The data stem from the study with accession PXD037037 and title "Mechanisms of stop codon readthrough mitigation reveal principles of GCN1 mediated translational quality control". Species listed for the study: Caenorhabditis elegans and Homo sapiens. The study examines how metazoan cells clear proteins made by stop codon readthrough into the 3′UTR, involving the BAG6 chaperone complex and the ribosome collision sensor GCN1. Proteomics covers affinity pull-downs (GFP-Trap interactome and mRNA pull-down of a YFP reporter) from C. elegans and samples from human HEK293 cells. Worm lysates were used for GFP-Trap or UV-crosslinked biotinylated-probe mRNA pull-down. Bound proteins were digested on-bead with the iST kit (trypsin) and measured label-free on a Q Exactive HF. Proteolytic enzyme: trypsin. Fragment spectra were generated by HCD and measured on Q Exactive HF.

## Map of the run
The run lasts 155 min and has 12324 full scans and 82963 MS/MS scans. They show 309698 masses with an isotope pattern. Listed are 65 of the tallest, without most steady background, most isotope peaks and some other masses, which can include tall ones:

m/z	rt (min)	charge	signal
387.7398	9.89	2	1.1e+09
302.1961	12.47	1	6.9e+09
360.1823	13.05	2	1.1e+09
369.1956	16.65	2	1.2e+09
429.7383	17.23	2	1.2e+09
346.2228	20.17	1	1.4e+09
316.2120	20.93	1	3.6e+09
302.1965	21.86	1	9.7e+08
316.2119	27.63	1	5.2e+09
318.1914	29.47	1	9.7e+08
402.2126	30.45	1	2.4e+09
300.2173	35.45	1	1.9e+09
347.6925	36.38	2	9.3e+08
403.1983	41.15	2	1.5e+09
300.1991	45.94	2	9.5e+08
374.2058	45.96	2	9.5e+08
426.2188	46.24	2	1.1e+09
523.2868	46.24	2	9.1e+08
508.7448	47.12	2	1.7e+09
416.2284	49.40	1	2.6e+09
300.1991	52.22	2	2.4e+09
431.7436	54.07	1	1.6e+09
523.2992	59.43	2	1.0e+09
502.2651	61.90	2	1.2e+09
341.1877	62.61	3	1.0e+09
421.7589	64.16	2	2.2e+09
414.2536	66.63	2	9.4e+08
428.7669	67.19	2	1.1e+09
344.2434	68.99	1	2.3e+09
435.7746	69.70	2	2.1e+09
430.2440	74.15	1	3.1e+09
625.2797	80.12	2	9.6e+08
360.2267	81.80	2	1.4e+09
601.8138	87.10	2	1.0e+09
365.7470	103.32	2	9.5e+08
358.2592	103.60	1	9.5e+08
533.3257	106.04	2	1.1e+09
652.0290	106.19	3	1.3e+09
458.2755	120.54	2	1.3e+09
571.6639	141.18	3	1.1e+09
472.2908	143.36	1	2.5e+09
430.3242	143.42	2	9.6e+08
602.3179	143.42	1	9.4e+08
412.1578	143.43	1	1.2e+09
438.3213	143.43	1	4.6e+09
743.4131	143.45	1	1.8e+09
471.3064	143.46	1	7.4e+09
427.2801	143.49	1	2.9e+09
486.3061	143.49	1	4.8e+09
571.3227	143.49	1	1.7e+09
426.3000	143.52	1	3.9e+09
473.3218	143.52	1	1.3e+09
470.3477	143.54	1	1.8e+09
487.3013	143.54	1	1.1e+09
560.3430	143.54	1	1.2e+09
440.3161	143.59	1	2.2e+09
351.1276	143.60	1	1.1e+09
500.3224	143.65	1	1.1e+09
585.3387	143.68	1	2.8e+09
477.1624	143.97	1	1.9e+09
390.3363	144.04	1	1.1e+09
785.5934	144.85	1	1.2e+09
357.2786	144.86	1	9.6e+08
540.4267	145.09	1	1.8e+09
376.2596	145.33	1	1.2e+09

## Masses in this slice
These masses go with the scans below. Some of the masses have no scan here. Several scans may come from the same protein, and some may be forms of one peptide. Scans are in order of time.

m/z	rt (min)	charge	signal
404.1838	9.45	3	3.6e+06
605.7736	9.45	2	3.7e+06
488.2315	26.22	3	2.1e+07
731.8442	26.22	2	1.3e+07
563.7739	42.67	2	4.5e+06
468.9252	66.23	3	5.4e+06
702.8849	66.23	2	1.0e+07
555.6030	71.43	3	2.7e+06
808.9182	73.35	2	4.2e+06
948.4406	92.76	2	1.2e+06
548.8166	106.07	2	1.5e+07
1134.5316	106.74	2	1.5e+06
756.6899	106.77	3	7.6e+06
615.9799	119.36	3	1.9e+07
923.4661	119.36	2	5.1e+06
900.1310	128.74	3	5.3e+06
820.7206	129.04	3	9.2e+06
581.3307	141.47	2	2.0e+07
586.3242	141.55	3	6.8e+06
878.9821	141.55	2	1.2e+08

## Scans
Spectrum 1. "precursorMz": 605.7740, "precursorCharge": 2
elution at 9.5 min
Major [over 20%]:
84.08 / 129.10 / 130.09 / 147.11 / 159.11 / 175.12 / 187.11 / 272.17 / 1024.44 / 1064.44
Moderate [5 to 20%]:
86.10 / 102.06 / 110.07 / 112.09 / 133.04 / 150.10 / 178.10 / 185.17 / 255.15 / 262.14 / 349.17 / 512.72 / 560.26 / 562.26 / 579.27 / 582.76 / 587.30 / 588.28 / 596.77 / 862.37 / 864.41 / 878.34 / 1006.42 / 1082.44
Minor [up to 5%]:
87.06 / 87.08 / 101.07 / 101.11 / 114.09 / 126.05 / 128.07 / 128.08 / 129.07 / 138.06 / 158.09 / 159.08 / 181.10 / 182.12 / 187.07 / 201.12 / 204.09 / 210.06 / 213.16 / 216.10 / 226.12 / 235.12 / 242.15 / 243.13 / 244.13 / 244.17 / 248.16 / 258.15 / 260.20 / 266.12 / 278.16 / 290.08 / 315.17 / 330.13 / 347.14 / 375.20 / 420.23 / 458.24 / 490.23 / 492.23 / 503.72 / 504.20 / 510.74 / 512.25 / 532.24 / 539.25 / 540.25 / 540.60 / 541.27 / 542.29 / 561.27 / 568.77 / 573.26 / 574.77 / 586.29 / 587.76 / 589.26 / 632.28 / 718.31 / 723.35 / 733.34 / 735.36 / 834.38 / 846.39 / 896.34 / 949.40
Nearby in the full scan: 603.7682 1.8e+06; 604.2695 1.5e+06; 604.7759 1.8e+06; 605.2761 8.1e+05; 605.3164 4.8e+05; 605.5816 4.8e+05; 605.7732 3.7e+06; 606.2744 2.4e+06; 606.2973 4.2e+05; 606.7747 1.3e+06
Sequences that fit:
1. SVC[Carbamidomethyl]ERTESDK | confident
Source protein: Non-muscle myosin heavy chain II (nmy-2, Q22869)
Annotation: 147.11 is y1, 262.14 is y2, 349.17 is y3, 579.27 is y5, 735.36 is y6, 864.41 is y7, 1024.44 is y8, 512.72 is y8²⁺, 562.26 is y9²⁺, 187.11 is b2, 347.14 is b3, 632.28 is b5, 733.34 is b6, 862.37 is b7, 949.40 is b8, 1064.44 is b9, 129.10 is y1-H2O, 130.09 is y1-NH3, 244.13 is y2-H2O, 846.39 is y7-H2O, 1006.42 is y8-H2O, 503.72 is y8-H2O²⁺, 504.20 is y8-NH3²⁺, 159.11 is a2, 834.38 is a7, 596.77 is precursor-H2O²⁺, 290.08 is int C[Carbamidomethyl]E, 84.08 is immonium K-NH3, 101.11 is immonium K, 102.06 is immonium E, 112.09 is immonium R-NH3, 133.04 is immonium C(cam)

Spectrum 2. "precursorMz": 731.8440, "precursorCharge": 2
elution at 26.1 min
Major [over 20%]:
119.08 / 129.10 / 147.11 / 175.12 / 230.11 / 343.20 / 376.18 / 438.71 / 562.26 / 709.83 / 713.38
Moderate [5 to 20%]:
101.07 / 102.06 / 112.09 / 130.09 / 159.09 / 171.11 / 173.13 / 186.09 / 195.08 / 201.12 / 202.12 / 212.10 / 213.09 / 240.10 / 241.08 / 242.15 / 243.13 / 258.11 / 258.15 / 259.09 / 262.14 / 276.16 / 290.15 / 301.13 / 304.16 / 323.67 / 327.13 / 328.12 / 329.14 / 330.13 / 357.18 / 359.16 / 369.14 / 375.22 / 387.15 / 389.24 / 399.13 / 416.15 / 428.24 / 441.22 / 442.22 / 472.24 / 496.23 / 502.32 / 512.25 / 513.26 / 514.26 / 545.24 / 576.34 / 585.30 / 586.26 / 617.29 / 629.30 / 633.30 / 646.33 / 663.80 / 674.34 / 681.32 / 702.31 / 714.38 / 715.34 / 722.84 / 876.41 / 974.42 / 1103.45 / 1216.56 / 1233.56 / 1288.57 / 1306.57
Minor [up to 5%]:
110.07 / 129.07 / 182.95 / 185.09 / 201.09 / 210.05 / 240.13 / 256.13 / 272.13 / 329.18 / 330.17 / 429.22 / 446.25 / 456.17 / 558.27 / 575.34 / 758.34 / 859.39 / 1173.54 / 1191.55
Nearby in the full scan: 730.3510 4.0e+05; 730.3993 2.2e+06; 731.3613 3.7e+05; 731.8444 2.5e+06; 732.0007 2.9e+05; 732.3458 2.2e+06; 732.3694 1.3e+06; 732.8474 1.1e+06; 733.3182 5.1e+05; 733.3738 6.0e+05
Sequences that fit:
1. TQLEDTEAERDR | confident
Source protein: Non-muscle myosin heavy chain II (nmy-2, Q22869)
Annotation: 175.12 is y1, 290.15 is y2, 446.25 is y3, 646.33 is y5, 876.41 is y7, 438.71 is y7²⁺, 496.23 is y8²⁺, 1233.56 is y10, 617.29 is y10²⁺, 681.32 is y11²⁺, 230.11 is b2, 343.20 is b3, 472.24 is b4, 1173.54 is b10, 1288.57 is b11, 272.13 is y2-H2O, 428.24 is y3-H2O, 429.22 is y3-NH3, 558.27 is y4-NH3, 629.30 is y5-NH3, 758.34 is y6-NH3, 859.39 is y7-NH3, 974.42 is y8-NH3, 1103.45 is y9-NH3, 1216.56 is y10-NH3, 212.10 is b2-H2O, 213.09 is b2-NH3, 202.12 is a2, 722.84 is precursor-H2O²⁺, 201.09 is int EA, 242.15 is int QL, 243.13 is int LE, 330.13 is int EAE, 101.07 is immonium Q, 102.06 is immonium E, 112.09 is immonium R-NH3

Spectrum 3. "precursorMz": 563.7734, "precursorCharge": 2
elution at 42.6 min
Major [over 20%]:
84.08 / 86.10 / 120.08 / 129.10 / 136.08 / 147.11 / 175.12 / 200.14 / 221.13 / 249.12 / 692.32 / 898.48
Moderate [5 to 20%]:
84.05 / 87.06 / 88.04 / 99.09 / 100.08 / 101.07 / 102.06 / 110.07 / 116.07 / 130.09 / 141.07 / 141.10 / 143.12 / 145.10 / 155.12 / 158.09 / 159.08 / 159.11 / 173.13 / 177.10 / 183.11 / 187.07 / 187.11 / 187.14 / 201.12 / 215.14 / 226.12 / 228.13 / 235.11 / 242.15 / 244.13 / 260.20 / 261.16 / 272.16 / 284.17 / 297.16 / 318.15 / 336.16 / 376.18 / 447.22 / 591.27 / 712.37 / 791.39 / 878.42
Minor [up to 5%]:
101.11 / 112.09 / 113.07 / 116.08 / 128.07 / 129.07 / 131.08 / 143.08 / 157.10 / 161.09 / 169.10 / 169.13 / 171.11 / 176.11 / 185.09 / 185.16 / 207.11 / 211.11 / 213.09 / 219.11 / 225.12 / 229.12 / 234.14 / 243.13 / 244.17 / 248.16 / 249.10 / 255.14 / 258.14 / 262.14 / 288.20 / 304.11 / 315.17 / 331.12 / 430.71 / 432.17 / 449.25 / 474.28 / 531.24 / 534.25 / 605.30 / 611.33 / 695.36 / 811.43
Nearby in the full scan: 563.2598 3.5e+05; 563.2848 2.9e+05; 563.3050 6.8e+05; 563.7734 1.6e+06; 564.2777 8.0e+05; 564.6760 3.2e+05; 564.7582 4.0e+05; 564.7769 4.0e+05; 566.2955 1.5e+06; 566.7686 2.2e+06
Sequences that fit:
1. TFSVTGSADNK | confident
Source protein: Transcription factor BTF3 homolog (icd-1, Q18885)
Annotation: 147.11 is y1, 261.16 is y2, 376.18 is y3, 447.22 is y4, 534.25 is y5, 591.27 is y6, 692.32 is y7, 791.39 is y8, 878.42 is y9, 249.12 is b2, 336.16 is b3, 129.10 is y1-H2O, 130.09 is y1-NH3, 244.13 is y2-NH3, 430.71 is y9-H2O²⁺, 318.15 is b3-H2O, 221.13 is a2, 258.14 is int VTG, 331.12 is int GSAD, 84.08 is immonium K-NH3, 87.06 is immonium N, 88.04 is immonium D, 101.11 is immonium K, 120.08 is immonium F

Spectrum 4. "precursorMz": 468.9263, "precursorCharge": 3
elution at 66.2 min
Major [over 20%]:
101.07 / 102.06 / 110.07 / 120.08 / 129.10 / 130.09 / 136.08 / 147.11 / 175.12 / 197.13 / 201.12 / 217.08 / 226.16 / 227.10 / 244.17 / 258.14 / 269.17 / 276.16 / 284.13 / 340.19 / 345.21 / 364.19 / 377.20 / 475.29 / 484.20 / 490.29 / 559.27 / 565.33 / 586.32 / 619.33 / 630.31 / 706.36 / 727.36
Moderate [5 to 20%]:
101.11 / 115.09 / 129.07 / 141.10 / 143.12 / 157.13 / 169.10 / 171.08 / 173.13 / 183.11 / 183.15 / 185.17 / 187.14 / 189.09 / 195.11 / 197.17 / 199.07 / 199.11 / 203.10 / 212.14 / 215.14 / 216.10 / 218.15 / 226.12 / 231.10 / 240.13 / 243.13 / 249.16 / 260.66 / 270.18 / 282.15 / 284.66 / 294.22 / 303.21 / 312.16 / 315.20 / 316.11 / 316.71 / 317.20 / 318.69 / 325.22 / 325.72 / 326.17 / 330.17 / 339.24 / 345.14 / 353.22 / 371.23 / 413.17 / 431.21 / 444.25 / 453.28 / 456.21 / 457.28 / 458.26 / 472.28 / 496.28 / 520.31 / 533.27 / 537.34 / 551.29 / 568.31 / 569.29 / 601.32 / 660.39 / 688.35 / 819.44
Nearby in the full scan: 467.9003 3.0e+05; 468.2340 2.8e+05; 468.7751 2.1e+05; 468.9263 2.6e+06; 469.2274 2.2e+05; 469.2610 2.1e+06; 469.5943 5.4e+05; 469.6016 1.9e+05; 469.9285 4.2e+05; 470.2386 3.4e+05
Sequences that fit:
1. KIESQISELTEK | confident
Source protein: Non-muscle myosin heavy chain II (nmy-2, Q22869)
Annotation: 147.11 is y1, 276.16 is y2, 377.20 is y3, 490.29 is y4, 619.33 is y5, 706.36 is y6, 819.44 is y7, 371.23 is b3, 458.26 is b4, 586.32 is b5, 129.10 is y1-H2O, 130.09 is y1-NH3, 258.14 is y2-H2O, 472.28 is y4-H2O, 601.32 is y5-H2O, 688.35 is y6-H2O, 353.22 is b3-H2O, 568.31 is b5-H2O, 569.29 is b5-NH3, 284.66 is b5-H2O²⁺, 101.11 is a1, 312.16 is int IES-H2O, 330.17 is int IES, 345.14 is int ESQ, 431.21 is int SELT, 101.07 is immonium Q, 102.06 is immonium E

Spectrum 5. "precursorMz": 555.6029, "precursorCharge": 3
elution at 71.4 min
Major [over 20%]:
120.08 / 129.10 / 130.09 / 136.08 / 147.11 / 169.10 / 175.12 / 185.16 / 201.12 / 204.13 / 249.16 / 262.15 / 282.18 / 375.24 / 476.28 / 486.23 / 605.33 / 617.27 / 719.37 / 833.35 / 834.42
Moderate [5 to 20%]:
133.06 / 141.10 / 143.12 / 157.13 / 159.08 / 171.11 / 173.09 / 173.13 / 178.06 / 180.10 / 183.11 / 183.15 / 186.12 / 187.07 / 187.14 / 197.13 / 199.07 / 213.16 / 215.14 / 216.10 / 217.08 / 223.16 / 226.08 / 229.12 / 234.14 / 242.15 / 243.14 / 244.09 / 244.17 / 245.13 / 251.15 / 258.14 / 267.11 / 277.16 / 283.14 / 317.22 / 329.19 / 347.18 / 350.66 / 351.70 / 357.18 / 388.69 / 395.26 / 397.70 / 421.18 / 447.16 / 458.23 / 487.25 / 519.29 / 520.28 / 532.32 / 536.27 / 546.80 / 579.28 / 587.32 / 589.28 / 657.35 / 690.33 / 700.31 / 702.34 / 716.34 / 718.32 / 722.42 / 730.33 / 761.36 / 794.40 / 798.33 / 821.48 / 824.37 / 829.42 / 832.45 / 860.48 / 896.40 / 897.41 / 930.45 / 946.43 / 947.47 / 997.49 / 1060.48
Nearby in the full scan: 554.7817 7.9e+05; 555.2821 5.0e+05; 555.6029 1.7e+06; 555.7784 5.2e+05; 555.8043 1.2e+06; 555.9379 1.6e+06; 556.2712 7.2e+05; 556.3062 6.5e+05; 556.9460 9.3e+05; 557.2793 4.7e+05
Sequences that fit:
1. RAEEMTDLNETLSR | confident
Source protein: Non-muscle myosin heavy chain II (nmy-2, Q22869)
Annotation: 175.12 is y1, 262.15 is y2, 375.24 is y3, 476.28 is y4, 605.33 is y5, 719.37 is y6, 832.45 is y7, 947.47 is y8, 357.18 is b3, 486.23 is b4, 617.27 is b5, 718.32 is b6, 833.35 is b7, 946.43 is b8, 1060.48 is b9, 245.13 is y2-NH3, 587.32 is y5-H2O, 702.34 is y6-NH3, 930.45 is y8-NH3, 700.31 is b6-H2O, 350.66 is b6-H2O²⁺, 589.28 is a5, 690.33 is a6

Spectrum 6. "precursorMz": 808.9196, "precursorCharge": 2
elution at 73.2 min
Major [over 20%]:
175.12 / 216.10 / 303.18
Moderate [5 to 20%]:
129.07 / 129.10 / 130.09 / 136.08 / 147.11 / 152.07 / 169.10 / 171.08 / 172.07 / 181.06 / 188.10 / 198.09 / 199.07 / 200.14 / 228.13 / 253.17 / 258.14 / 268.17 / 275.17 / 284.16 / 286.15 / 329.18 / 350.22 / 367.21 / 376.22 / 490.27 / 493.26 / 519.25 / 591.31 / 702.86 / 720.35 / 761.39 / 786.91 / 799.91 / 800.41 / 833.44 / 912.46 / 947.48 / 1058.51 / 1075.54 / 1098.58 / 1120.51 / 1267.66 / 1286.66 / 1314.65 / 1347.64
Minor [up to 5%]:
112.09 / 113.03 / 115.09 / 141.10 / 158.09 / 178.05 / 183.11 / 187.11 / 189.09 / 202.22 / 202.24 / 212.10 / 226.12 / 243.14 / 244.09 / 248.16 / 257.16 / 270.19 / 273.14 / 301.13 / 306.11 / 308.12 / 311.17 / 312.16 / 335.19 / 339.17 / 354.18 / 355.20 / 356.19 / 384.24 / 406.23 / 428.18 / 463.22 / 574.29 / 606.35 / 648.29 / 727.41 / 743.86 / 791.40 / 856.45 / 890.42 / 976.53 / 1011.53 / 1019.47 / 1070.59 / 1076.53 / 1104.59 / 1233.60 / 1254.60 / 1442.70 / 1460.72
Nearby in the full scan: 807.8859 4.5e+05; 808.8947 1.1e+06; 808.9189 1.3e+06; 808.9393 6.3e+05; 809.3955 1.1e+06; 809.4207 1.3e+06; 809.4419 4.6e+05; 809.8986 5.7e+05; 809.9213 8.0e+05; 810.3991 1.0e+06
Sequences that fit:
1. IRNLTEELESEQR | confident
Source protein: Non-muscle myosin heavy chain II (nmy-2, Q22869)
Annotation: 175.12 is y1, 303.18 is y2, 519.25 is y4, 648.29 is y5, 761.39 is y6, 890.42 is y7, 1019.47 is y8, 1120.51 is y9, 1233.60 is y10, 1347.64 is y11, 270.19 is b2, 384.24 is b3, 727.41 is b6, 856.45 is b7, 1098.58 is b9, 1314.65 is b11, 1442.70 is b12, 158.09 is y1-NH3, 286.15 is y2-NH3, 743.86 is y12-NH3²⁺, 253.17 is b2-NH3, 367.21 is b3-NH3, 355.20 is b6-H2O²⁺, 1070.59 is a9, 1286.66 is a11, 799.91 is precursor-H2O²⁺, 800.41 is precursor-NH3²⁺, 311.17 is int NLT-H2O, 329.18 is int NLT, 112.09 is immonium R-NH3

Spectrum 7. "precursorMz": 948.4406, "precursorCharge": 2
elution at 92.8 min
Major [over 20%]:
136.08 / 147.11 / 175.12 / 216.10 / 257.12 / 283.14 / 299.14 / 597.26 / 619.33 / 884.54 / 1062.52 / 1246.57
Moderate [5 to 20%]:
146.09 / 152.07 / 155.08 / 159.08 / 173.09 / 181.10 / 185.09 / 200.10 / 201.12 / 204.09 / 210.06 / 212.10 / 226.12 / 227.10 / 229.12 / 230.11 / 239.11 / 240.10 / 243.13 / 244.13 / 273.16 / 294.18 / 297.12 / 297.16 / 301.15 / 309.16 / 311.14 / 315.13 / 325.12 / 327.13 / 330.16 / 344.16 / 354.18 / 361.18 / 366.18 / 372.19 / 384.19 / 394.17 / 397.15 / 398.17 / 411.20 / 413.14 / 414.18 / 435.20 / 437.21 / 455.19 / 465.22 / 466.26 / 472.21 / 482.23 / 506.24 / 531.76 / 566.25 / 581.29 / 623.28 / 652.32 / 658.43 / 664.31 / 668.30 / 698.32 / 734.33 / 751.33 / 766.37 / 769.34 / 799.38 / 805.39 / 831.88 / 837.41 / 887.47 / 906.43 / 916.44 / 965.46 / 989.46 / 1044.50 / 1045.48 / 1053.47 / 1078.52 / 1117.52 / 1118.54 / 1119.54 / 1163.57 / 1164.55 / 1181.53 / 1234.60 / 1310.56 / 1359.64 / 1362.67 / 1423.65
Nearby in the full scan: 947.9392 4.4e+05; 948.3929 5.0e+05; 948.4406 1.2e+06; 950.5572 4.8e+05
Sequences that fit:
1. SQQQLEQM[Oxidation]TADLAMER isolated at M+1 | confident
Source protein: Non-muscle myosin heavy chain II (nmy-2, Q22869)
Annotation: 175.12 is y1, 435.20 is y3, 506.24 is y4, 619.33 is y5, 805.39 is y7, 906.43 is y8, 1053.47 is y9, 1181.53 is y10, 1310.56 is y11, 1423.65 is y12, 216.10 is b2, 344.16 is b3, 472.21 is b4, 1117.52 is y10-CH4SO, 1246.57 is y11-CH4SO, 831.88 is y14-NH3²⁺, 327.13 is b3-NH3, 455.19 is b4-NH3

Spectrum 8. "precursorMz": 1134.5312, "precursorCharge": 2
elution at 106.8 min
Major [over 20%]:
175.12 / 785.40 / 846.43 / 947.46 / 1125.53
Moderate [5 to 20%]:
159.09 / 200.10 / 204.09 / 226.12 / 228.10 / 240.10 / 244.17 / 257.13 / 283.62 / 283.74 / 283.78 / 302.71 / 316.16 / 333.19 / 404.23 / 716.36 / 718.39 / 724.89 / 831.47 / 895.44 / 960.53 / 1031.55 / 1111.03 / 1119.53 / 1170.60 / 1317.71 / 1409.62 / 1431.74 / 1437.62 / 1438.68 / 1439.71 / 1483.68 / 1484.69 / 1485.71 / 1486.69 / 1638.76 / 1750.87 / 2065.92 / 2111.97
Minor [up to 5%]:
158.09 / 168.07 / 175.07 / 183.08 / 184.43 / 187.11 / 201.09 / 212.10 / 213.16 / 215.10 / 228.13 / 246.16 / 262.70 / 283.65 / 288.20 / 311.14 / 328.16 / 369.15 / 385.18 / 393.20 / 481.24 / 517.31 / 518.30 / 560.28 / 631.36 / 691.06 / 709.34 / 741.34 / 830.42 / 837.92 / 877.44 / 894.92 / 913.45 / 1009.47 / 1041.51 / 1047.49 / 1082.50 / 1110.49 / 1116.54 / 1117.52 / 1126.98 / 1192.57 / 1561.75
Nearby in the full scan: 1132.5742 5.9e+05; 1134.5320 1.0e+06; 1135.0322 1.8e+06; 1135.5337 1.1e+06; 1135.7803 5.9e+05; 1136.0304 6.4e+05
Sequences that fit:
1. SSAESDNENFRAELSNIASAR | confident
Source protein: Non-muscle myosin heavy chain II (nmy-2, Q22869)
Annotation: 175.12 is y1, 246.16 is y2, 333.19 is y3, 404.23 is y4, 517.31 is y5, 631.36 is y6, 718.39 is y7, 831.47 is y8, 1031.55 is y10, 724.89 is y13²⁺, 846.43 is y15²⁺, 947.46 is y17²⁺, 175.07 is b2, 158.09 is y1-NH3, 316.16 is y3-NH3, 1317.71 is y12-NH3, 1431.74 is y13-NH3, 837.92 is y15-NH3²⁺, 1082.50 is y20-NH3²⁺, 228.10 is b3-H2O, 1125.53 is precursor-H2O²⁺, 183.08 is int AE-H2O, 201.09 is int AE, 228.13 is int NI

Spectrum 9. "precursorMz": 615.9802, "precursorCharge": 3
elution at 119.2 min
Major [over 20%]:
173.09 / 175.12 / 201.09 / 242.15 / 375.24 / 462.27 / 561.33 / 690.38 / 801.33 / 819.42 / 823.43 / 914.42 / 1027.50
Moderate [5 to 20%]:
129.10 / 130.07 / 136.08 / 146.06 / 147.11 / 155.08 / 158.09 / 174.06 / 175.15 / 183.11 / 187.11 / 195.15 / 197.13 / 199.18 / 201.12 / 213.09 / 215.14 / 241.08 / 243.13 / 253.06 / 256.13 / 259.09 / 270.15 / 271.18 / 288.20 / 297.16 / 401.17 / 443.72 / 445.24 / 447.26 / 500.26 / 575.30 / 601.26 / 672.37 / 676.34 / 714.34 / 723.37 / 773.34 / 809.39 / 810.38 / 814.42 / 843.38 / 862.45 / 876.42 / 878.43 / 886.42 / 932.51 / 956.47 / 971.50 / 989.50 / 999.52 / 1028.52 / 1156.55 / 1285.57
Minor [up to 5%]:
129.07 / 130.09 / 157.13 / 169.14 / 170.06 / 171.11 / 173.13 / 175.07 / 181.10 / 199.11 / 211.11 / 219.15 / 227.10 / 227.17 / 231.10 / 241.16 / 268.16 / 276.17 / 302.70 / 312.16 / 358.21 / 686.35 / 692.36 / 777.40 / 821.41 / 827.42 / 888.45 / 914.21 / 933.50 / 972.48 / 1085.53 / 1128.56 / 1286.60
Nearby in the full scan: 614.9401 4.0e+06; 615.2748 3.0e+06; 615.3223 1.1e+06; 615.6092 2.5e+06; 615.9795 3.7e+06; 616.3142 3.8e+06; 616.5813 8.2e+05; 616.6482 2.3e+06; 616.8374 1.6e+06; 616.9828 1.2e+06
Sequences that fit:
1. AEAERDELIEEVSSLR | confident
Source protein: Non-muscle myosin heavy chain II (nmy-2, Q22869)
Annotation: 175.12 is y1, 288.20 is y2, 375.24 is y3, 462.27 is y4, 561.33 is y5, 690.38 is y6, 819.42 is y7, 932.51 is y8, 823.43 is y14²⁺, 201.09 is b2, 401.17 is b4, 801.33 is b7, 914.42 is b8, 1027.50 is b9, 1156.55 is b10, 158.09 is y1-NH3, 271.18 is y2-NH3, 358.21 is y3-NH3, 445.24 is y4-NH3, 672.37 is y6-H2O, 814.42 is y14-H2O²⁺, 173.09 is a2, 773.34 is a7, 886.42 is a8, 1128.56 is a10, 173.13 is int SL-CO, 175.07 is int SS, 183.11 is int SL-H2O, 187.11 is int VS, 199.18 is int LI-CO, 201.12 is int SL, 215.14 is int EL-CO, 227.17 is int LI, 231.10 is int EE-CO, 241.08 is int EE-H2O, 243.13 is int EL, 259.09 is int EE

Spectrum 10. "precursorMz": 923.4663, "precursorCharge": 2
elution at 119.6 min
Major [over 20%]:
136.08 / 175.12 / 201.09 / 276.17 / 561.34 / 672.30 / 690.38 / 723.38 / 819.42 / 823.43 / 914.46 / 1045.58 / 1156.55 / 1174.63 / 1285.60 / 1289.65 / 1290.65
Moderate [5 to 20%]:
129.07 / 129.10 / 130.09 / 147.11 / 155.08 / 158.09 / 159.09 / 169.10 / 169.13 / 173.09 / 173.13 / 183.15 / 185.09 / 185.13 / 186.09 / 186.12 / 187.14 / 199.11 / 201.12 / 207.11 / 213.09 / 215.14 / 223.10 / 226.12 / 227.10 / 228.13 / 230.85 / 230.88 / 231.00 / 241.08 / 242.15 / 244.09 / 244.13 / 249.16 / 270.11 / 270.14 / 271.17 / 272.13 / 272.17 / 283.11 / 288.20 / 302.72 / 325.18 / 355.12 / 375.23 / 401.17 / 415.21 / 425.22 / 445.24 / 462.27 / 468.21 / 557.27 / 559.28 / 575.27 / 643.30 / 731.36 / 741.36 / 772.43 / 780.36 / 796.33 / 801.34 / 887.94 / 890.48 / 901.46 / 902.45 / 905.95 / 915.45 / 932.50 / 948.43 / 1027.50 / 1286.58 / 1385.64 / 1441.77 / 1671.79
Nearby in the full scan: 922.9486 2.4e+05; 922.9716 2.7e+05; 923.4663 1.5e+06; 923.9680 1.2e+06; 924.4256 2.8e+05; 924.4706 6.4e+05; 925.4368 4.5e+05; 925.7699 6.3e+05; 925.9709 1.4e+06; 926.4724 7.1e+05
Same neutral mass as scan 9, at another charge and at about the same time. Recurring here: scan 9's y2, y3, y4, y5, y6, y7, y8 and y14²⁺.
Sequences that fit:
1. AEAERDELIEEVSSLR | confident
Source protein: Non-muscle myosin heavy chain II (nmy-2, Q22869)
Annotation: 175.12 is y1, 288.20 is y2, 375.23 is y3, 462.27 is y4, 561.34 is y5, 690.38 is y6, 819.42 is y7, 932.50 is y8, 1045.58 is y9, 1174.63 is y10, 1289.65 is y11, 723.38 is y12²⁺, 823.43 is y14²⁺, 887.94 is y15²⁺, 201.09 is b2, 272.13 is b3, 401.17 is b4, 557.27 is b5, 672.30 is b6, 801.34 is b7, 1027.50 is b9, 1156.55 is b10, 1285.60 is b11, 643.30 is b11²⁺, 1671.79 is b15, 158.09 is y1-NH3, 271.17 is y2-NH3, 445.24 is y4-NH3, 173.09 is a2, 244.13 is a3, 914.46 is precursor-H2O²⁺, 173.13 is int SL-CO, 201.12 is int SL, 1290.65 is y11 13C

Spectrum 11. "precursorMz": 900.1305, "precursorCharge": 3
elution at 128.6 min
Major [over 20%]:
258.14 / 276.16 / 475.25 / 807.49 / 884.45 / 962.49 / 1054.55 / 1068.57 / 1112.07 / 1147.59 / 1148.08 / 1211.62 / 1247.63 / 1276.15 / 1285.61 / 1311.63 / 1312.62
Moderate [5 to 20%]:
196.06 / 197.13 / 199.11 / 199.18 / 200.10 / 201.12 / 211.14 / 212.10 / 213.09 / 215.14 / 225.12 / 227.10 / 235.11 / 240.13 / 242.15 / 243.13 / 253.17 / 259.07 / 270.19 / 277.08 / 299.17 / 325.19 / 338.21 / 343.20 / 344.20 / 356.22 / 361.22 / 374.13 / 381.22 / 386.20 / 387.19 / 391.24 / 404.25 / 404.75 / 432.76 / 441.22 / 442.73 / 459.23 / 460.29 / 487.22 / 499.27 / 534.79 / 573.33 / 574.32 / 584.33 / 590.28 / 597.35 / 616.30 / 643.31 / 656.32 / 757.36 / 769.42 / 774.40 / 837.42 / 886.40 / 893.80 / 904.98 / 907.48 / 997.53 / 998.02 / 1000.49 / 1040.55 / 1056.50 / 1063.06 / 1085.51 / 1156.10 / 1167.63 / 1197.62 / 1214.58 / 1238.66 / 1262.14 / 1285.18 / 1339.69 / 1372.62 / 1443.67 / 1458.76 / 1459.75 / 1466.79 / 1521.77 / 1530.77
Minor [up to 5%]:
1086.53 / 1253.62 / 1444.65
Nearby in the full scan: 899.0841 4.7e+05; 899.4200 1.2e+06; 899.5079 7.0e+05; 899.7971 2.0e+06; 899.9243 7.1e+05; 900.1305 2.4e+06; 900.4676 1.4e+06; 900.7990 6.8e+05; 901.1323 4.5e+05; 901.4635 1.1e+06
Sequences that fit:
1. IRQLEEDLAVAVEARDDALDAQEK isolated at M+1 | confident
Source protein: Non-muscle myosin heavy chain II (nmy-2, Q22869)
Annotation: 276.16 is y2, 475.25 is y4, 590.28 is y5, 774.40 is y7, 616.30 is y11²⁺, 1530.77 is y14, 907.48 is y17²⁺, 1214.58 is y22²⁺, 270.19 is b2, 769.42 is b6, 884.45 is b7, 442.73 is b7²⁺, 997.53 is b8, 499.27 is b8²⁺, 1068.57 is b9, 534.79 is b9²⁺, 1167.63 is b10, 584.33 is b10²⁺, 1238.66 is b11, 1466.79 is b13, 904.98 is b16²⁺, 962.49 is b17²⁺, 998.02 is b18²⁺, 1054.55 is b19²⁺, 1112.07 is b20²⁺, 1147.59 is b21²⁺, 1211.62 is b22²⁺, 1276.15 is b23²⁺, 258.14 is y2-H2O, 386.20 is y3-H2O, 387.19 is y3-NH3, 757.36 is y14-NH3²⁺, 1085.51 is y20-NH3²⁺, 253.17 is b2-NH3, 381.22 is b3-NH3, 893.80 is precursor-H2O³⁺, 200.10 is int AQ, 215.14 is int LE-CO, 225.12 is int LE-H2O, 242.15 is int QL, 243.13 is int LE

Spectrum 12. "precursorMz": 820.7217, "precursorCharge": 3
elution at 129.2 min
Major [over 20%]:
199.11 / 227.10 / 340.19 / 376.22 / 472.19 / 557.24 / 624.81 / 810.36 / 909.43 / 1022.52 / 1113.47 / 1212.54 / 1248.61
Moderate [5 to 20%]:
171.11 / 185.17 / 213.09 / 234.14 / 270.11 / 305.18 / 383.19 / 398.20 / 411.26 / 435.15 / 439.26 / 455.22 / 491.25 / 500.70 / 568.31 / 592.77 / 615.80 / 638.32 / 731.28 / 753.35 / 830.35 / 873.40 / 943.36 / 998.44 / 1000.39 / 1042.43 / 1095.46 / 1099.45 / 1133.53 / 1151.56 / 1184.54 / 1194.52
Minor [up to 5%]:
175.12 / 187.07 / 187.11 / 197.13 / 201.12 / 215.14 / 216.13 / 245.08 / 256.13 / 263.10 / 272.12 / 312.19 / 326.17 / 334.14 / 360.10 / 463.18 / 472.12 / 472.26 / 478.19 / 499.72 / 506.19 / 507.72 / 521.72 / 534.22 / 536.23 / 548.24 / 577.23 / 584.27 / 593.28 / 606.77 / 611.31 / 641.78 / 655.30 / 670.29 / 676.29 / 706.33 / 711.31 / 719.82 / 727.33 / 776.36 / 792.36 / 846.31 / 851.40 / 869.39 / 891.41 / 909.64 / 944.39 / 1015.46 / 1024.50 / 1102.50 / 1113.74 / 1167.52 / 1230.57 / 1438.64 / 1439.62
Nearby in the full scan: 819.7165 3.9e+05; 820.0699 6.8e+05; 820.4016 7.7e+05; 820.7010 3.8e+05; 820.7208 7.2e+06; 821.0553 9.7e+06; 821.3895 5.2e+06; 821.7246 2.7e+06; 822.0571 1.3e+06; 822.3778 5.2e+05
Sequences that fit:
1. LGPDGKGEDEDVPELVGDFDAASK | confident
Source protein: Transcription factor BTF3 homolog (icd-1, Q18885)
Annotation: 234.14 is y2, 305.18 is y3, 376.22 is y4, 491.25 is y5, 638.32 is y6, 753.35 is y7, 810.36 is y8, 909.43 is y9, 455.22 is y9²⁺, 1022.52 is y10, 1151.56 is y11, 1248.61 is y12, 624.81 is y12²⁺, 171.11 is b2, 383.19 is b4, 568.31 is b6, 869.39 is b9, 998.44 is b10, 499.72 is b10²⁺, 1113.47 is b11, 557.24 is b11²⁺, 1212.54 is b12, 606.77 is b12²⁺, 655.30 is b13²⁺, 1438.64 is b14, 719.82 is b14²⁺, 776.36 is b15²⁺, 216.13 is y2-H2O, 792.36 is y8-H2O, 891.41 is y9-H2O, 615.80 is y12-H2O²⁺, 1095.46 is b11-H2O, 1194.52 is b12-H2O, 711.31 is b14-NH3²⁺, 1184.54 is a12, 1230.57 is precursor²⁺, 187.07 is int GE, 197.13 is int VP, 199.11 is int PE-CO, 213.09 is int PD, 227.10 is int PE, 245.08 is int ED, 263.10 is int DF, 270.11 is int GPD, 272.12 is int VGD, 326.17 is int VPE, 334.14 is int FDA, 340.19 is int PEL, 360.10 is int DED, 398.20 is int PDGK, 435.15 is int GDFD, 439.26 is int VPEL, 584.27 is int PDGKGE, 611.31 is int PELVGD

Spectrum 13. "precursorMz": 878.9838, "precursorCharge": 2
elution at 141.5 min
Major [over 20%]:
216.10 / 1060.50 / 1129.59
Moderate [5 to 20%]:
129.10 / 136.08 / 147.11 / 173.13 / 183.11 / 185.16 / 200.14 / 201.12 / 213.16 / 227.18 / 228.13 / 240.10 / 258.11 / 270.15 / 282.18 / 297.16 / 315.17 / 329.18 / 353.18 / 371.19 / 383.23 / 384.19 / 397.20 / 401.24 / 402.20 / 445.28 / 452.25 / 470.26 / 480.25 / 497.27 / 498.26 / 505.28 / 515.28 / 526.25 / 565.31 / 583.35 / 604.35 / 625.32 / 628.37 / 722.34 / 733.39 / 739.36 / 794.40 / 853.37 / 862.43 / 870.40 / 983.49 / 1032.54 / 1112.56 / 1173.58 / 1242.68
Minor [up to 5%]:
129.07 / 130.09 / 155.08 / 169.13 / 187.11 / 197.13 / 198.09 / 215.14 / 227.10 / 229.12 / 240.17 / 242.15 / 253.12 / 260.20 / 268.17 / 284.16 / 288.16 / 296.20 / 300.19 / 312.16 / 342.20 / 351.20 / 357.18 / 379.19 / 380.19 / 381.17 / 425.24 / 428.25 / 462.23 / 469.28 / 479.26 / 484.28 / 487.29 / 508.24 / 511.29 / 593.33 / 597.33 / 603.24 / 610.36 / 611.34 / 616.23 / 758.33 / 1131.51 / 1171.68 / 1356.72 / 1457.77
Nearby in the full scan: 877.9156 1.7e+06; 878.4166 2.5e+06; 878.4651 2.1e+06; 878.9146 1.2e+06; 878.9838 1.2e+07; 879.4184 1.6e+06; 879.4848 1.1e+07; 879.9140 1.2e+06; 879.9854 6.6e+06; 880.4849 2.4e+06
Sequences that fit:
1. LSVTNIPGIEEVNMIK | confident
Source protein: Transcription factor BTF3 homolog (icd-1, Q18885)
Annotation: 147.11 is y1, 260.20 is y2, 505.28 is y4, 604.35 is y5, 733.39 is y6, 862.43 is y7, 1032.54 is y9, 1129.59 is y10, 565.31 is y10²⁺, 1242.68 is y11, 1356.72 is y12, 1457.77 is y13, 201.12 is b2, 300.19 is b3, 401.24 is b4, 515.28 is b5, 628.37 is b6, 129.10 is y1-H2O, 130.09 is y1-NH3, 479.26 is y8-H2O²⁺, 1112.56 is y10-NH3, 183.11 is b2-H2O, 282.18 is b3-H2O, 383.23 is b4-H2O, 497.27 is b5-H2O, 498.26 is b5-NH3, 610.36 is b6-H2O, 611.34 is b6-NH3, 173.13 is a2, 487.29 is a5, 155.08 is int PG, 187.11 is int SV, 198.09 is int TN-H2O, 200.14 is int NI-CO, 216.10 is int TN, 228.13 is int NI, 229.12 is int EV, 268.17 is int IPG, 270.15 is int SVT-H2O, 288.16 is int SVT, 297.16 is int VTN-H2O, 315.17 is int VTN, 329.18 is int TNI, 402.20 is int SVTN, 428.25 is int VTNI, 526.25 is int PGIEE, 625.32 is int PGIEEV

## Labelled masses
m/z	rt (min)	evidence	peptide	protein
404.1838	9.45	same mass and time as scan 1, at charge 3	SVC[Carbamidomethyl]ERTESDK	nmy-2
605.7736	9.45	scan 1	SVC[Carbamidomethyl]ERTESDK	nmy-2
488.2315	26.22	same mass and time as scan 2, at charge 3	TQLEDTEAERDR	nmy-2
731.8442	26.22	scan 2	TQLEDTEAERDR	nmy-2
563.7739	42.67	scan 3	TFSVTGSADNK	icd-1
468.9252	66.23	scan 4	KIESQISELTEK	nmy-2
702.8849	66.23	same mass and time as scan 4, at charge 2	KIESQISELTEK	nmy-2
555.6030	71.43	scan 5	RAEEMTDLNETLSR	nmy-2
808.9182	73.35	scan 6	IRNLTEELESEQR	nmy-2
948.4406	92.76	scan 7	SQQQLEQM[Oxidation]TADLAMER isolated at M+1	nmy-2
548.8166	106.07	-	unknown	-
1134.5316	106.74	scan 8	SSAESDNENFRAELSNIASAR	nmy-2
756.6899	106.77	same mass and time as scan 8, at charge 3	SSAESDNENFRAELSNIASAR	nmy-2
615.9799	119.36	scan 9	AEAERDELIEEVSSLR	nmy-2
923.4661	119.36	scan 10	AEAERDELIEEVSSLR	nmy-2
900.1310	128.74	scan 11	IRQLEEDLAVAVEARDDALDAQEK isolated at M+1	nmy-2
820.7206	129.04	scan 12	LGPDGKGEDEDVPELVGDFDAASK	icd-1
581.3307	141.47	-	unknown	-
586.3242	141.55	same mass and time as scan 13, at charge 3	LSVTNIPGIEEVNMIK	icd-1
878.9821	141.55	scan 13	LSVTNIPGIEEVNMIK	icd-1

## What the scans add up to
- Scans 1, 2, 4, 5, 6, 7, 8, 9, 10 and 11: 9 peptides of Non-muscle myosin heavy chain II (nmy-2, Q22869). These scans cover residues 1237-1257, 1348-1371, 1606-1618, 1629-1640, 1714-1729, 1769-1794, 1891-1902 and 1913-1926 of its 2003 residues.
- Scans 3, 12 and 13: 3 peptides of Transcription factor BTF3 homolog (icd-1, Q18885). These scans cover residues 53-68, 89-99 and 130-153 of its 161 residues.